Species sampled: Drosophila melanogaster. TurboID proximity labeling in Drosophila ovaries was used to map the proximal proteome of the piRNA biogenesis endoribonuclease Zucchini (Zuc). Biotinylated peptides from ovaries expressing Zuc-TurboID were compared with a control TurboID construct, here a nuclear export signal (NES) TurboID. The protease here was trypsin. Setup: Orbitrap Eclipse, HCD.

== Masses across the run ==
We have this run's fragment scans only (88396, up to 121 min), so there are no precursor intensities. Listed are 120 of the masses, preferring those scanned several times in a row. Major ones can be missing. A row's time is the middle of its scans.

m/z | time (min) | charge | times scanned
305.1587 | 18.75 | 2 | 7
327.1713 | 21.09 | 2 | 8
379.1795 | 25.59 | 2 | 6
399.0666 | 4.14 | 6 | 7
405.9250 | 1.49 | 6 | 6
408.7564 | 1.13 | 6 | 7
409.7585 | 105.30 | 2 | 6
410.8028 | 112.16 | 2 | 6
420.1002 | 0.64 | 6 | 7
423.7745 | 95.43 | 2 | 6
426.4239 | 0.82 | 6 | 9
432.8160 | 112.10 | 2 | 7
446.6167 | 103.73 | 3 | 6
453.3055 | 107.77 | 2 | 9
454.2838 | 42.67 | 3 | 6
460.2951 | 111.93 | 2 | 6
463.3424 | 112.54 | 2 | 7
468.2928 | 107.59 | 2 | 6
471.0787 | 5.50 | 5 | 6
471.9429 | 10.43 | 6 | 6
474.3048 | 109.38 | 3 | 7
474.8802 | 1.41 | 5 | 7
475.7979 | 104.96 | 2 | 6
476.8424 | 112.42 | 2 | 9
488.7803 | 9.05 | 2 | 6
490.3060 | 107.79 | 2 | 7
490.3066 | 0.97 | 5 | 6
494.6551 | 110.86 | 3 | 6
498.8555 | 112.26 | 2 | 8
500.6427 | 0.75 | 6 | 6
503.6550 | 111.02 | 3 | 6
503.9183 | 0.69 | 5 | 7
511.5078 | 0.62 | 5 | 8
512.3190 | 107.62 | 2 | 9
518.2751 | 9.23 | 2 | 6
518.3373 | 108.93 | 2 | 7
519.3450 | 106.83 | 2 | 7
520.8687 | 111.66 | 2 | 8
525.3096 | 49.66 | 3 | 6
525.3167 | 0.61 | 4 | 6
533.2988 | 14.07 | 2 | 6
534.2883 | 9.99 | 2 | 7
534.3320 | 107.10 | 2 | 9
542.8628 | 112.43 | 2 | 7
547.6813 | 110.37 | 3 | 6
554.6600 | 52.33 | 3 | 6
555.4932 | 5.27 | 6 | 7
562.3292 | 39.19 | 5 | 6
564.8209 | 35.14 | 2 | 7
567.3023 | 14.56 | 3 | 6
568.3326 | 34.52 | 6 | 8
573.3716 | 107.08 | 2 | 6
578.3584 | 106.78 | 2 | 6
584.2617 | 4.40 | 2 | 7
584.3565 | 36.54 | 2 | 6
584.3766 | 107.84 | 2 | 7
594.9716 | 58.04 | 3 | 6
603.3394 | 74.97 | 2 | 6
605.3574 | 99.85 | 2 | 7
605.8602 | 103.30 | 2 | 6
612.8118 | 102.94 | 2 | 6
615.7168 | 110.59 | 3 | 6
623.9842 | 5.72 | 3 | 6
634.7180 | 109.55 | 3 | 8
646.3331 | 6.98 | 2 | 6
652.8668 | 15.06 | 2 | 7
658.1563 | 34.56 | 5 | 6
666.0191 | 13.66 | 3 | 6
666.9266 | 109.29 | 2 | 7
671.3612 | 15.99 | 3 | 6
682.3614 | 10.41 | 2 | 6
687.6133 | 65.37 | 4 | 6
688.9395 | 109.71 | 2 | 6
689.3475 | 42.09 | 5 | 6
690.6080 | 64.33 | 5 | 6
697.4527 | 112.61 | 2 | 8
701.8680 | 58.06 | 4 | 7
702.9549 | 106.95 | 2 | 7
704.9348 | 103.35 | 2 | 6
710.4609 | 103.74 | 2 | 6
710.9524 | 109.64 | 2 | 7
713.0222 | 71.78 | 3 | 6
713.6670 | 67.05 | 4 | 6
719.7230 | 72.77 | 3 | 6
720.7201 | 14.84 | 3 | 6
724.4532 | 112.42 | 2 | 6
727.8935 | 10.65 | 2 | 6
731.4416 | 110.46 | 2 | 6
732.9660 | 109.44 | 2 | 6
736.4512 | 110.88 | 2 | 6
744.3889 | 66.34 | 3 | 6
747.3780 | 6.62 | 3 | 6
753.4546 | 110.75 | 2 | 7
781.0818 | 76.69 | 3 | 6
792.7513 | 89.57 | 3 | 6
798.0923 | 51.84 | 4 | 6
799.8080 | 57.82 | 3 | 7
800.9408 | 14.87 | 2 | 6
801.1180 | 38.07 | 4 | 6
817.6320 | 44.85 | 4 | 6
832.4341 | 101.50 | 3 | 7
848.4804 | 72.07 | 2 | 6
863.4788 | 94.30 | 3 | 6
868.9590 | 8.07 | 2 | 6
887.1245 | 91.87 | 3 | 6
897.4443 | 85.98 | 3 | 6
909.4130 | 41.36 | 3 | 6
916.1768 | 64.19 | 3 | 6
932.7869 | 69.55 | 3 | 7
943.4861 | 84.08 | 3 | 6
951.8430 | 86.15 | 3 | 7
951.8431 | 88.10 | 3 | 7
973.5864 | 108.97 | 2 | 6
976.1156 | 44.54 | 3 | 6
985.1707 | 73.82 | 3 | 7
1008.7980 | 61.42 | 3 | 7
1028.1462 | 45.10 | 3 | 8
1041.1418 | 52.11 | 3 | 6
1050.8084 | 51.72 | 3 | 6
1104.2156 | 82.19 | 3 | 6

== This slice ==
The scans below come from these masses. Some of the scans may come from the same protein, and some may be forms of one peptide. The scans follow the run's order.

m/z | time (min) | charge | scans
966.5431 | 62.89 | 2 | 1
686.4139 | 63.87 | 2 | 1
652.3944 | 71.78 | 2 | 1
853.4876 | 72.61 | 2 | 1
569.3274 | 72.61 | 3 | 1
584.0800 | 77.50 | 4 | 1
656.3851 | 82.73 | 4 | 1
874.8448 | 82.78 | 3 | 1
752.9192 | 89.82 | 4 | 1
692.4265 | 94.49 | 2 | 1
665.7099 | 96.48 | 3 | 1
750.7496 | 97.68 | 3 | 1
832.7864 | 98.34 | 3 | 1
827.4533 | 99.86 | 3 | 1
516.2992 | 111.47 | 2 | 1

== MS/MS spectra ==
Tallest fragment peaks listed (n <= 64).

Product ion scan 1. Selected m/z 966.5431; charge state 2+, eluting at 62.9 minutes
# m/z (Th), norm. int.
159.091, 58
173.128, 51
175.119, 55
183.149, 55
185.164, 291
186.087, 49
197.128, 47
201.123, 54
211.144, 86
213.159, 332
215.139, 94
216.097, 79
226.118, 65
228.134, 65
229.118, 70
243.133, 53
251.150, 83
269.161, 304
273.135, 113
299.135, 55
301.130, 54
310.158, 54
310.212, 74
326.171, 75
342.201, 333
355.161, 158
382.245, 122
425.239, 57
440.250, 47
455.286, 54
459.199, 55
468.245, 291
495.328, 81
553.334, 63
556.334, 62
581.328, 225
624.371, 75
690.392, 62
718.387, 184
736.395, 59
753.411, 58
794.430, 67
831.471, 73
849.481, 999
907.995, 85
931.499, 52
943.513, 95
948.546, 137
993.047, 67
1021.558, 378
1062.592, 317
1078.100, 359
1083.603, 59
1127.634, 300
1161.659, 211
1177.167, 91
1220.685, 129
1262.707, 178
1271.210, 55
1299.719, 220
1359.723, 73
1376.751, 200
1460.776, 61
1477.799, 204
Leading candidate: unidentified

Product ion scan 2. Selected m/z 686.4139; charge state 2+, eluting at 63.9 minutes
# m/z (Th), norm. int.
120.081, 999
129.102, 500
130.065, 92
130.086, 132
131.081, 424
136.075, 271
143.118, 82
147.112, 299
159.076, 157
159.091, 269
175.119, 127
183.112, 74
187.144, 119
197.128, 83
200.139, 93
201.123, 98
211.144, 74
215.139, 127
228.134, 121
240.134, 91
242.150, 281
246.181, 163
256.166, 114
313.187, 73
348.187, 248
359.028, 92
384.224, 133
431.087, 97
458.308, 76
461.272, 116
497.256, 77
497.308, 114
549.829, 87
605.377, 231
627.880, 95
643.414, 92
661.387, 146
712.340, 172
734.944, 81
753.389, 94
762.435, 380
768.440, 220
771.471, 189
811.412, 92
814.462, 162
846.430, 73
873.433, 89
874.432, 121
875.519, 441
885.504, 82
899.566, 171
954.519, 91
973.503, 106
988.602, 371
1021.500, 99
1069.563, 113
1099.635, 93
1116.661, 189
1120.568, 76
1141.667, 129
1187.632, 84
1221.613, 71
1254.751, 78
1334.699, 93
Leading candidate: AAIQLITSLISNK, confident
Protein: General vesicular transport factor p115 (p115, Q9W3N6)
Peak assignments: 129.102 (y1-H2O), 875.519 (y8), 762.435 (y7), 988.602 (y9), 147.112 (y1), 348.187 (y3), 1116.661 (y10), 661.387 (y6), 384.224 (b4), 130.086 (y1-NH3), 461.272 (y4), 497.308 (b5), 256.166 (b3), 1099.635 (y10-NH3), 549.829 (y10-H2O(2+)), 313.187 (int. AIQ)
Probably co-isolated: SAFGNVNRWFVTILNQKQVQAVVK (4+), giving 159.076 (b2), 246.181 (y2), 643.414 (y6), 771.471 (y7), 899.566 (y8), 1141.667 (y10), 1254.751 (y11)

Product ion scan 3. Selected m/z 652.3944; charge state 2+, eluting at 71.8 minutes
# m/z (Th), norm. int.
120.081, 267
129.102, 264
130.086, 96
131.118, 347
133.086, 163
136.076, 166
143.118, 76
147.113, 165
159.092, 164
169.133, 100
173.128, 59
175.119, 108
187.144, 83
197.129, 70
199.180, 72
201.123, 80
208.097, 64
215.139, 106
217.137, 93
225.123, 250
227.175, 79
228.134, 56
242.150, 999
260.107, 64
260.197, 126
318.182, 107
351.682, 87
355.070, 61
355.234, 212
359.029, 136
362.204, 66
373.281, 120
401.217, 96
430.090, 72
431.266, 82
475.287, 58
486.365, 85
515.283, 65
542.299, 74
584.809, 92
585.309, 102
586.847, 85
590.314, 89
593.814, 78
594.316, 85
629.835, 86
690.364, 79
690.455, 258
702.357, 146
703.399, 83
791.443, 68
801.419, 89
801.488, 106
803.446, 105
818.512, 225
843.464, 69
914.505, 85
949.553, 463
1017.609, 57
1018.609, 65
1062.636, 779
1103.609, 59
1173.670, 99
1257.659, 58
Leading candidate: LQLMQGFLLLK, confident
Protein: Survival of motor neuron-related-splicing factor 30 (Tdrd3, Q9VUH8)
Peak assignments: 242.150 (b2), 1062.636 (y9), 949.553 (y8), 120.081 (imm. F), 129.102 (y1-H2O), 690.455 (y6), 225.123 (b2-NH3), 818.512 (y7), 355.234 (b3), 147.113 (y1), 260.197 (y2), 373.281 (y3), 318.182 (int. GFL), 801.488 (y7-NH3), 1173.670 (y10-NH3), 130.086 (y1-NH3), 486.365 (y4), 431.266 (int. GFLL), 227.175 (int. LL), 199.180 (int. LL-CO), 260.107 (int. MQ)

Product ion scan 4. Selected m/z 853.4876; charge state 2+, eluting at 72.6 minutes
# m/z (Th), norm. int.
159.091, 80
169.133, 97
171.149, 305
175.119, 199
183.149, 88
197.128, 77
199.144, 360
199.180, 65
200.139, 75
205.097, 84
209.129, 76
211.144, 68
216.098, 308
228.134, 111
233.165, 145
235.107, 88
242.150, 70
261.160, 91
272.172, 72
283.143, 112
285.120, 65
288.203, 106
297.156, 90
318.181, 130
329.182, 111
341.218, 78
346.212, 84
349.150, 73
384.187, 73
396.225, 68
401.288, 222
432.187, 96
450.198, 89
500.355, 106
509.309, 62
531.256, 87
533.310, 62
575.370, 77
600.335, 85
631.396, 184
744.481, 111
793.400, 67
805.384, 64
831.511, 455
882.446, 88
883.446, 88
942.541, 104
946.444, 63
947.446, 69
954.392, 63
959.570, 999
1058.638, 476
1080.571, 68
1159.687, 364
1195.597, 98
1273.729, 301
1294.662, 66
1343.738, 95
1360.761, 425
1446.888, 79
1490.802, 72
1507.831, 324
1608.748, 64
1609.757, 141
Leading candidate: VVFSNTVQSLMVIIR, confident
Protein: G protein alpha i subunit (Galphai, P20353)
Peak assignments: 959.570 (y8), 1058.638 (y9), 831.511 (y7), 1360.761 (y12), 1159.687 (y10), 199.144 (b2), 1507.831 (y13), 216.098 (int. NT), 171.149 (a2), 1273.729 (y11), 401.288 (y3), 175.119 (y1), 631.396 (y5), 744.481 (y6), 228.134 (int. VQ), 329.182 (int. TVQ), 500.355 (y4), 288.203 (y2), 942.541 (y8-NH3), 1343.738 (y12-NH3), 450.198 (int. FSNT), 235.107 (int. FS), 346.212 (b3), 200.139 (int. VQ-CO), 349.150 (int. FSN), 1490.802 (y13-NH3)

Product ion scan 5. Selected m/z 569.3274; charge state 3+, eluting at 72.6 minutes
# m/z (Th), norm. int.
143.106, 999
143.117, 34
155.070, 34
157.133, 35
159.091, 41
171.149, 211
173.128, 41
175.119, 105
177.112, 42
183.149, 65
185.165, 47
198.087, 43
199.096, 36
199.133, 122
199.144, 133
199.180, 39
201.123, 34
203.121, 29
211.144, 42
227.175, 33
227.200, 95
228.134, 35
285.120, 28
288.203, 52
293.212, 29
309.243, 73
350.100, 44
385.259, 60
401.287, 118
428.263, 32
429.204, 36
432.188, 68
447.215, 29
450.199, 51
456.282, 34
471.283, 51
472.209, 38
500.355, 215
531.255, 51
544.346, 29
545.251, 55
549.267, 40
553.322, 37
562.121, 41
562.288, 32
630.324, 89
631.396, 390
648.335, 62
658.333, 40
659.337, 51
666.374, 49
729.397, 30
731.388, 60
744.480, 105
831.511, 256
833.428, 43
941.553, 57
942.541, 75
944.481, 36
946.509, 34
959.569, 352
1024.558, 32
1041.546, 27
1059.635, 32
Same neutral mass as scan 4, at another charge and at about the same time. Shared peaks include scan 4's y1, y2, y3, y4, y5, y6, y7 and y8.
Leading candidate: VVFSNTVQSLMVIIR, confident
Protein: G protein alpha i subunit (Galphai, P20353)
Peak assignments: 631.396 (y5), 959.569 (y8), 831.511 (y7), 500.355 (y4), 171.149 (a2), 199.144 (b2), 401.287 (y3), 175.119 (y1), 744.480 (y6), 630.324 (b6-H2O), 942.541 (y8-NH3), 648.335 (b6), 941.553 (y8-H2O), 288.203 (y2), 450.199 (int. FSNT), 471.283 (y8-H2O(2+)), 173.128 (int. TV-CO), 199.180 (int. II-CO), 944.481 (b9-H2O), 228.134 (int. VQ), 201.123 (int. TV), 227.175 (int. II), 729.397 (b7-H2O)

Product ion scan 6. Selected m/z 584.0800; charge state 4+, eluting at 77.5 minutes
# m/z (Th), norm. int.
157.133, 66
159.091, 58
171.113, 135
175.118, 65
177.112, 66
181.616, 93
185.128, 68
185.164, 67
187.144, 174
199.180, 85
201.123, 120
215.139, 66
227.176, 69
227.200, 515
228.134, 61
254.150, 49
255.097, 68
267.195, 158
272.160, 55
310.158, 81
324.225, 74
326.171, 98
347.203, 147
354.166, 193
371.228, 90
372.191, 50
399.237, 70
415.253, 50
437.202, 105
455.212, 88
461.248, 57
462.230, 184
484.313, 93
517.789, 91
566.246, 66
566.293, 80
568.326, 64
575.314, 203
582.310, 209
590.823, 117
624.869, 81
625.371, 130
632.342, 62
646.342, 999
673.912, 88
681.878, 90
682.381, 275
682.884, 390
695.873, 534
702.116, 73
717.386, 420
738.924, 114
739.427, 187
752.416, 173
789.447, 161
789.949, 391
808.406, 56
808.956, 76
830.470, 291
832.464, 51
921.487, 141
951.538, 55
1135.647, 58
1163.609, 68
Leading candidate: TGNERHLILEQVIIAALDTAR, confident
Protein: ER membrane protein complex subunit 2 (EMC2A, Q8SZM8)
Peak assignments: 695.873 (b12(2+)), 717.386 (y7), 830.470 (y8), 582.310 (b10(2+)), 575.314 (y5), 462.230 (y4), 752.416 (b13(2+)), 347.203 (y3), 921.487 (b8), 517.789 (b9(2+)), 199.180 (int. LI-CO), 808.956 (b14(2+)), 227.176 (int. LI), 1163.609 (b10), 185.128 (int. IA), 157.133 (int. IA-CO), 175.118 (y1), 228.134 (int. QV), 461.248 (b8(2+)), 808.406 (b7)

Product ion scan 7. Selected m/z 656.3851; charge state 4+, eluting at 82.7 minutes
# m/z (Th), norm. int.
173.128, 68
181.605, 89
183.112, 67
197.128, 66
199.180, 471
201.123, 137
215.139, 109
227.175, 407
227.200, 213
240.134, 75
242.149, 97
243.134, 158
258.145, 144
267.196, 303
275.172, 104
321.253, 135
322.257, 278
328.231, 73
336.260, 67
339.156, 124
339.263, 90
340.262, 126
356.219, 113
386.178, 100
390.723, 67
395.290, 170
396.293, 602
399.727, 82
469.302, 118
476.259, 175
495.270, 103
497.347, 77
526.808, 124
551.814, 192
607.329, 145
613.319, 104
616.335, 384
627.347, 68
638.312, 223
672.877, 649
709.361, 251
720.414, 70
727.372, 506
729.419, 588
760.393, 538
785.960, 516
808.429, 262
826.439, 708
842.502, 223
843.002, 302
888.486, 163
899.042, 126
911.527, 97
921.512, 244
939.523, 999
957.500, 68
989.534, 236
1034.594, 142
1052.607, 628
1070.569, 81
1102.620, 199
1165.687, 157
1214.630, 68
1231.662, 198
Leading candidate: EVIRNDVLLLLIELTKGNSNIQK, confident
Protein: General vesicular transport factor p115 (p115, Q9W3N6)
Peak assignments: 939.523 (b8), 826.439 (b7), 672.877 (y12(2+)), 1052.607 (b9), 729.419 (y13(2+)), 760.393 (y7), 785.960 (y14(2+)), 727.372 (b6), 199.180 (int. LL-CO), 227.175 (int. LL), 616.335 (y11(2+)), 843.002 (y15(2+) 13C), 808.429 (b7-H2O), 709.361 (b6-H2O), 921.512 (b8-H2O), 989.534 (y9), 842.502 (y15(2+)), 1102.620 (y10), 1231.662 (y11), 551.814 (y10(2+)), 888.486 (y8), 243.134 (int. IE), 1165.687 (b10), 607.329 (y11-H2O(2+)), 258.145 (y2-NH3), 1034.594 (b9-H2O), 201.123 (a2), 899.042 (y16(2+)), 526.808 (b9(2+)), 469.302 (int. LLIE), 356.219 (int. LIE), 215.139 (int. LT), 275.172 (y2), 495.270 (y9(2+)), 386.178 (int. RND), 242.149 (int. IQ), 911.527 (a8), 720.414 (y13-H2O(2+)), 1214.630 (y11-NH3), 197.128 (int. LT-H2O)

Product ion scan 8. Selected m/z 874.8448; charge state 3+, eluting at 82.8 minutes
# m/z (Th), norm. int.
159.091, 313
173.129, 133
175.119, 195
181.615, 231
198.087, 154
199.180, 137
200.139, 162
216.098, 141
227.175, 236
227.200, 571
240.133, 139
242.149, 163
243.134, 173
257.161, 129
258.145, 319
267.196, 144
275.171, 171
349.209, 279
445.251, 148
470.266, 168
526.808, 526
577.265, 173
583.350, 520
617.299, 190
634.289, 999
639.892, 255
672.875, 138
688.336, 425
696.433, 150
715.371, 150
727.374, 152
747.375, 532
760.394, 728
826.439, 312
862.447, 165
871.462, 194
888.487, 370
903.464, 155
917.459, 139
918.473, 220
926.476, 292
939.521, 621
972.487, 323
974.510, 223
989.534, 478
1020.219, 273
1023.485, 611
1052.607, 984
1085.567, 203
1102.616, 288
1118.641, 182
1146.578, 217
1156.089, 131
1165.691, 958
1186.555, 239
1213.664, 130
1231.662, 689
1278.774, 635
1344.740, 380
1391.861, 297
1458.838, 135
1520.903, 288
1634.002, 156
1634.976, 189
Same neutral mass as scan 7, at another charge and at about the same time. Recurring here: scan 7's b10, y2, y7, y8, y9, y10, y11 and y12(2+).
Leading candidate: EVIRNDVLLLLIELTKGNSNIQK, confident
Protein: General vesicular transport factor p115 (p115, Q9W3N6)
Peak assignments: 1052.607 (b9), 1165.691 (b10), 760.394 (y7), 1231.662 (y11), 1278.774 (b11), 939.521 (b8), 526.808 (b9(2+)), 583.350 (b10(2+)), 989.534 (y9), 1344.740 (y12), 888.487 (y8), 258.145 (y2-NH3), 826.439 (b7), 1391.861 (b12), 1102.616 (y10), 1520.903 (b13), 639.892 (b11(2+)), 227.175 (int. LL), 871.462 (y8-NH3), 243.134 (int. IE), 275.171 (y2), 470.266 (b8(2+)), 242.149 (int. IQ), 727.374 (b6), 696.433 (b12(2+)), 672.875 (y12(2+)), 199.180 (int. LL-CO), 257.161 (y2-H2O)

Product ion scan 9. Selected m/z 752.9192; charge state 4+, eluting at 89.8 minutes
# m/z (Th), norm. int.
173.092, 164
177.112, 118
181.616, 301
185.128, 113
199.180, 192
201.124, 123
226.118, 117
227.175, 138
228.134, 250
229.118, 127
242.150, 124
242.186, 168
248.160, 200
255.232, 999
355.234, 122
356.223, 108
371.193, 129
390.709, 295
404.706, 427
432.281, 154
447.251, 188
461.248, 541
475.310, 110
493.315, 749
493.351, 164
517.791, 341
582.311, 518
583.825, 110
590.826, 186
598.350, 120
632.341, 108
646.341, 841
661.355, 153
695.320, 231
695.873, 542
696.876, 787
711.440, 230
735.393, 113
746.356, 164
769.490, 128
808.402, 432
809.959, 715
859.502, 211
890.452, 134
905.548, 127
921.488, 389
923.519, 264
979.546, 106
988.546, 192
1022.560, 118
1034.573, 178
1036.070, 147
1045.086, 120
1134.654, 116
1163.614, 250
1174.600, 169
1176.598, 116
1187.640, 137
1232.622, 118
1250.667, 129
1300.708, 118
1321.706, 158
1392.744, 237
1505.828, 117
Compared with scan 6, the neutral mass is about 675.36 Da heavier. Shared peaks include scan 6's b7, b8, b8(2+), b9(2+), b10, b10(2+) and b12(2+). Moved by the same mass: scan 6's y3 to 1022.560 (y9 here), y5 to 1250.667 (y11 here), y7 to 1392.744 (y13 here), y8 to 1505.828 (y14 here).
Leading candidate: TGNERHLILEQVIIAALDTARFDIATK, confident
Protein: ER membrane protein complex subunit 2 (EMC2A, Q8SZM8)
Peak assignments: 646.341 (b11(2+)), 696.876 (y13(2+)), 809.959 (y15(2+)), 695.873 (b12(2+)), 461.248 (b8(2+)), 582.311 (b10(2+)), 808.402 (b7), 404.706 (b7(2+)), 921.488 (b8), 517.791 (b9(2+)), 923.519 (y17(2+)), 1163.614 (b10), 228.134 (int. QV), 1392.744 (y13), 695.320 (b6), 248.160 (y2), 199.180 (int. LI-CO), 1034.573 (b9), 173.092 (int. TA), 1321.706 (y12), 432.281 (y4), 661.355 (y12(2+)), 227.175 (int. LI), 371.193 (int. LEQ), 1250.667 (y11), 229.118 (int. LD), 201.124 (int. LD-CO), 1022.560 (y9), 1505.828 (y14), 185.128 (int. IA)

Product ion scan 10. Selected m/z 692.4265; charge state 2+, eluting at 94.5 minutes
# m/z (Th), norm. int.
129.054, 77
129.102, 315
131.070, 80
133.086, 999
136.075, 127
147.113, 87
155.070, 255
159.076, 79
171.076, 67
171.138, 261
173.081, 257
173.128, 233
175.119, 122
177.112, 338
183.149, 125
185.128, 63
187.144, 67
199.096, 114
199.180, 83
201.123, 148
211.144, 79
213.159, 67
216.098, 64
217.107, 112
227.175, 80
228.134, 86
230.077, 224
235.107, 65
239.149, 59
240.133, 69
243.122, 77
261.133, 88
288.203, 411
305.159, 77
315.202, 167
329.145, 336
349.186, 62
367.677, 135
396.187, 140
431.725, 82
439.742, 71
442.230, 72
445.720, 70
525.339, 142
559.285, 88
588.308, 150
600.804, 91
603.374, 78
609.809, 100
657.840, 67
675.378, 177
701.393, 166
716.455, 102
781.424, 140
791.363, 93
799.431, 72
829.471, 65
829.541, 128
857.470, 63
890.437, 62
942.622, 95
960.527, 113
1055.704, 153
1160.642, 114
Leading candidate: NDVLLLLIELTK, fairly confident
Protein: General vesicular transport factor p115 (p115, Q9W3N6)
Peak assignments: 329.145 (b3), 129.102 (y1-H2O), 230.077 (b2), 1055.704 (y9), 829.541 (y7), 716.455 (y6), 942.622 (y8), 147.113 (y1), 603.374 (y5), 442.230 (b4)

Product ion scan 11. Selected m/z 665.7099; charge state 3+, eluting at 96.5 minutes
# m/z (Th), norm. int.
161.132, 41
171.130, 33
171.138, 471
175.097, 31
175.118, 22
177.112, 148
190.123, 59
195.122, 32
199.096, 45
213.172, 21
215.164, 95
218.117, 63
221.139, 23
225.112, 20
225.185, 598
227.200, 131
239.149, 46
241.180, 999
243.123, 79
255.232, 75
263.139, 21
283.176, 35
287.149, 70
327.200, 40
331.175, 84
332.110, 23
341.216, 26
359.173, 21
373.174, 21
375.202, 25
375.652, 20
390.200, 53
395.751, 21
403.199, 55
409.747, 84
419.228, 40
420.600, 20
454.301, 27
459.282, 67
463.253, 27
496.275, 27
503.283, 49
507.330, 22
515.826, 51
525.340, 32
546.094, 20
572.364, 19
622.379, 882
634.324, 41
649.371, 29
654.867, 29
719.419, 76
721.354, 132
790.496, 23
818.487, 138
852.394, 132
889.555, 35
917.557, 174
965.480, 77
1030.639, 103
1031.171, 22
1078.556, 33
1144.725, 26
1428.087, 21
Leading candidate: SPPRPAIVVLLMSMINEK, confident
Protein: General vesicular transport factor p115 (p115, Q9W3N6)
Peak assignments: 917.557 (b9), 818.487 (b8), 721.354 (y6), 852.394 (y7), 1030.639 (b10), 409.747 (b8(2+)), 965.480 (y8), 719.419 (b7), 459.282 (b9(2+)), 390.200 (y3), 515.826 (b10(2+)), 503.283 (y4), 634.324 (y5), 1078.556 (y9), 790.496 (a8), 373.174 (y3-NH3), 359.173 (int. MIN), 572.364 (b11(2+))

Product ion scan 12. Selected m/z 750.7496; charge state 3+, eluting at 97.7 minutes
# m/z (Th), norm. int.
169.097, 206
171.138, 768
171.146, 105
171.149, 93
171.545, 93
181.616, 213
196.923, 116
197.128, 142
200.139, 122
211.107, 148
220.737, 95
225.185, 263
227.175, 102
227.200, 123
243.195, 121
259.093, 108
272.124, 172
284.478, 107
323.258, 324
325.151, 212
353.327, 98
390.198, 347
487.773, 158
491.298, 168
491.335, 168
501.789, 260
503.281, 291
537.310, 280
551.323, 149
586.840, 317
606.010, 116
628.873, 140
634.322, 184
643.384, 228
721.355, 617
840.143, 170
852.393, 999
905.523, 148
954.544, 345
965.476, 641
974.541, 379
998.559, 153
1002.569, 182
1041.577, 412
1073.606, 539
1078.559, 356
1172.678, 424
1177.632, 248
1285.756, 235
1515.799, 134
Compared with scan 11, the neutral mass is about 255.12 Da heavier. The peaks in common include scan 11's y3, y4, y5, y6, y7, y8 and y9. Moved by the same mass, divided by the ion's charge: scan 11's b7 to 974.541 (b10 here), b8 to 1073.606 (b11 here), b8(2+) to 537.310 (b11(2+) here), b9 to 1172.678 (b12 here), b9(2+) to 586.840 (b12(2+) here).
Leading candidate: APSSPPRPAIVVLLMSMINEK, confident
Protein: General vesicular transport factor p115 (p115, Q9W3N6)
Peak assignments: 852.393 (y7), 965.476 (y8), 721.355 (y6), 1073.606 (b11), 1172.678 (b12), 1041.577 (y19(2+)), 974.541 (b10), 1078.559 (y9), 390.198 (y3), 954.544 (y17(2+)), 586.840 (b12(2+)), 503.281 (y4), 537.310 (b11(2+)), 1177.632 (y10), 1285.756 (b13), 643.384 (b13(2+)), 325.151 (b4-H2O), 169.097 (b2), 634.322 (y5), 272.124 (int. PSS), 487.773 (b10(2+)), 227.175 (int. LL)

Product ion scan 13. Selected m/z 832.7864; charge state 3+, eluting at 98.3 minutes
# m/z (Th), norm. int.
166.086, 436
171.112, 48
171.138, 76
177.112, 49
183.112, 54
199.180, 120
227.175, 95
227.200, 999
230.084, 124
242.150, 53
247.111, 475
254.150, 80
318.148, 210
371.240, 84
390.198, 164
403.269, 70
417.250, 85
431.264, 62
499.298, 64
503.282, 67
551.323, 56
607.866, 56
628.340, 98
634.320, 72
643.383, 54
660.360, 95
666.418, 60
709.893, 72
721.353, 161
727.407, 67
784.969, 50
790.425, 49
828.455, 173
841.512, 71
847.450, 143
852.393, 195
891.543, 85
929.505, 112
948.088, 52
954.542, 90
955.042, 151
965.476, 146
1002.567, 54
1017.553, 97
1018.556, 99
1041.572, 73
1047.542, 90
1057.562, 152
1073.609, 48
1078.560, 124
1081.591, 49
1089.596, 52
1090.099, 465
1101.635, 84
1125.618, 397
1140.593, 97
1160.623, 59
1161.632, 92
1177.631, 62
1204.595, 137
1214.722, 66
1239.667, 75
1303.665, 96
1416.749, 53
Compared with scan 12, this peptide measures about 246.11 Da heavier. The peaks in common include that scan's y5, y6, y7, y8, y9, y10, y17(2+) and y19(2+). Shifted by that mass, divided by the ion's charge: scan 12's b11(2+) to 660.360 (b13(2+) here), b12(2+) to 709.893 (b14(2+) here).
Leading candidate: VM(ox)APSSPPRPAIVVLLMSMINEK, confident
Protein: General vesicular transport factor p115 (p115, Q9W3N6)
Peak assignments: 247.111 (b2), 1090.099 (y20(2+)), 1125.618 (y21(2+)), 318.148 (b3), 852.393 (y7), 390.198 (y3), 721.353 (y6), 955.042 (y17(2+) 13C), 965.476 (y8), 1078.560 (y9), 660.360 (b13(2+)), 954.542 (y17(2+)), 254.150 (b3-CH4SO), 1041.572 (y19(2+)), 634.320 (y5), 709.893 (b14(2+)), 503.282 (y4), 1177.631 (y10), 183.112 (b2-CH4SO), 1081.591 (y20-NH3(2+))
Probably co-isolated: IIGFVPTILQIVM(ox)QTTVEQPVR (3+), giving 227.175 (b2), 371.240 (y3), 431.264 (b4), 499.298 (y4), 628.340 (y5), 727.407 (y6), 828.455 (y7), 841.512 (b8), 929.505 (y8), 1057.562 (y9), 1204.595 (y10), 1303.665 (y11), 1416.749 (y12)

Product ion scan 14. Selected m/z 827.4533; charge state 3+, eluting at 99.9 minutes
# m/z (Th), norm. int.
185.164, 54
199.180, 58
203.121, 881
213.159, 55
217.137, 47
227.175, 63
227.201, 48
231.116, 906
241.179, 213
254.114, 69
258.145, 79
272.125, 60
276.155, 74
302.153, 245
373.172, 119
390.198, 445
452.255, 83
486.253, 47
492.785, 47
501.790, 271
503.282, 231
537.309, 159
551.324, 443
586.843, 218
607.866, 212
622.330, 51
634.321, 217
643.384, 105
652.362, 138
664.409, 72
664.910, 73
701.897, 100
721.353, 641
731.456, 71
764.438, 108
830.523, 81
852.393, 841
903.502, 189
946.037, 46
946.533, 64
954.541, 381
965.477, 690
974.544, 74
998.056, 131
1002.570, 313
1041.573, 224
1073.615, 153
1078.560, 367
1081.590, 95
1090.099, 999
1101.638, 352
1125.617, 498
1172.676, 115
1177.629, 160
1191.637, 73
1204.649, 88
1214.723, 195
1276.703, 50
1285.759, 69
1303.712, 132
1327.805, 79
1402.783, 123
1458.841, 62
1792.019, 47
Compared with scan 13, the neutral mass is about 16.00 Da lighter. Recurring here: scan 13's y7, y8, y9, y10, y17(2+), y19(2+), y20(2+) and y21(2+). Shifted by that mass, divided by the ion's charge: that scan's b2 to 231.116, b3 to 302.153, b13(2+) to 652.362, b14(2+) to 701.897.
Leading candidate: VMAPSSPPRPAIVVLLMSMINEK, confident
Protein: General vesicular transport factor p115 (p115, Q9W3N6)
Peak assignments: 1090.099 (y20(2+)), 231.116 (b2), 203.121 (a2), 852.393 (y7), 965.477 (y8), 721.353 (y6), 1125.617 (y21(2+)), 390.198 (y3), 954.541 (y17(2+)), 1078.560 (y9), 302.153 (b3), 503.282 (y4), 1041.573 (y19(2+)), 634.321 (y5), 1177.629 (y10), 652.362 (b13(2+)), 1303.712 (b13), 998.056 (y18(2+)), 1402.783 (b14), 373.172 (y3-NH3), 701.897 (b14(2+)), 1081.590 (y20-NH3(2+)), 1204.649 (b12), 258.145 (y2-H2O), 276.155 (y2), 254.114 (int. PSS-H2O), 946.533 (y17-NH3(2+) 13C), 227.175 (int. LL), 272.125 (int. PSS), 199.180 (int. LL-CO), 213.159 (int. IV), 185.164 (int. IV-CO), 622.330 (int. PSSPPR), 1276.703 (y11), 486.253 (y4-NH3), 946.037 (y17-NH3(2+))

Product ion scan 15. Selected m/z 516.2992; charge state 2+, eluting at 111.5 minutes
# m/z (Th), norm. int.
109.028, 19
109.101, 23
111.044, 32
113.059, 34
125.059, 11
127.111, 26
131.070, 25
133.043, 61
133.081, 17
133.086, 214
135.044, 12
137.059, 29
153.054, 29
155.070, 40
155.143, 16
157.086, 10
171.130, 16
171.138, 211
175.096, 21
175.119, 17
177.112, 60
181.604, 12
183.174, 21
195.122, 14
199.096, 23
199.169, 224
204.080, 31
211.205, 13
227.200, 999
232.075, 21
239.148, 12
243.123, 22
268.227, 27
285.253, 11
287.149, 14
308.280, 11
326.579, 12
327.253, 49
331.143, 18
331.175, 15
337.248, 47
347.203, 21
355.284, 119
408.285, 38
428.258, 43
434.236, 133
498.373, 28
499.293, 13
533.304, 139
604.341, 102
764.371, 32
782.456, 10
Leading candidate: (myr)-GC(cam)AVSTAR, fairly confident
Protein: G protein alpha i subunit (Galphai, P20353)
Peak assignments: 533.304 (y5), 434.236 (y4), 604.341 (y6), 133.043 (imm. C(cam)), 428.258 (b2), 764.371 (y7), 268.227 (b1), 347.203 (y3), 175.119 (y1), 499.293 (b3)

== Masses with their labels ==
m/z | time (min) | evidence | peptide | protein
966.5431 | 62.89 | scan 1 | unlabelled | -
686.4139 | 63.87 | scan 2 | AAIQLITSLISNK | p115
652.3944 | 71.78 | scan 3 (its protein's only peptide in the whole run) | LQLMQGFLLLK | Tdrd3 (rests on one peptide)
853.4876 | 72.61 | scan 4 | VVFSNTVQSLMVIIR | Galphai
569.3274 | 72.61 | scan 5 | VVFSNTVQSLMVIIR | Galphai
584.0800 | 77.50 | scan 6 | TGNERHLILEQVIIAALDTAR | EMC2A
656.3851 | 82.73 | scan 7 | EVIRNDVLLLLIELTKGNSNIQK | p115
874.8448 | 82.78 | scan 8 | EVIRNDVLLLLIELTKGNSNIQK | p115
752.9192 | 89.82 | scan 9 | TGNERHLILEQVIIAALDTARFDIATK | EMC2A
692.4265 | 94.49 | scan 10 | NDVLLLLIELTK | p115
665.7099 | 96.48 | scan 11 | SPPRPAIVVLLMSMINEK | p115
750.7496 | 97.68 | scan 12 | APSSPPRPAIVVLLMSMINEK | p115
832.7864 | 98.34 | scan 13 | VM(ox)APSSPPRPAIVVLLMSMINEK | p115
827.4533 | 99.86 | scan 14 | VMAPSSPPRPAIVVLLMSMINEK | p115
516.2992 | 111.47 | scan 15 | (myr)-GC(cam)AVSTAR | Galphai

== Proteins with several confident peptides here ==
- Scans 2, 7, 8, 10, 11, 12, 13 and 14: 6 peptides of General vesicular transport factor p115 (p115, Q9W3N6). These scans cover residues 144-156, 183-205 and 359-381 of its 836 residues.
- Scans 4, 5 and 15: 2 peptides of G protein alpha i subunit (Galphai, P20353). These scans cover residues 2-9 and 73-87 of its 355 residues.
- Scans 6 and 9: 2 peptides of ER membrane protein complex subunit 2 (EMC2A, Q8SZM8). These scans cover residues 46-72 of its 282 residues.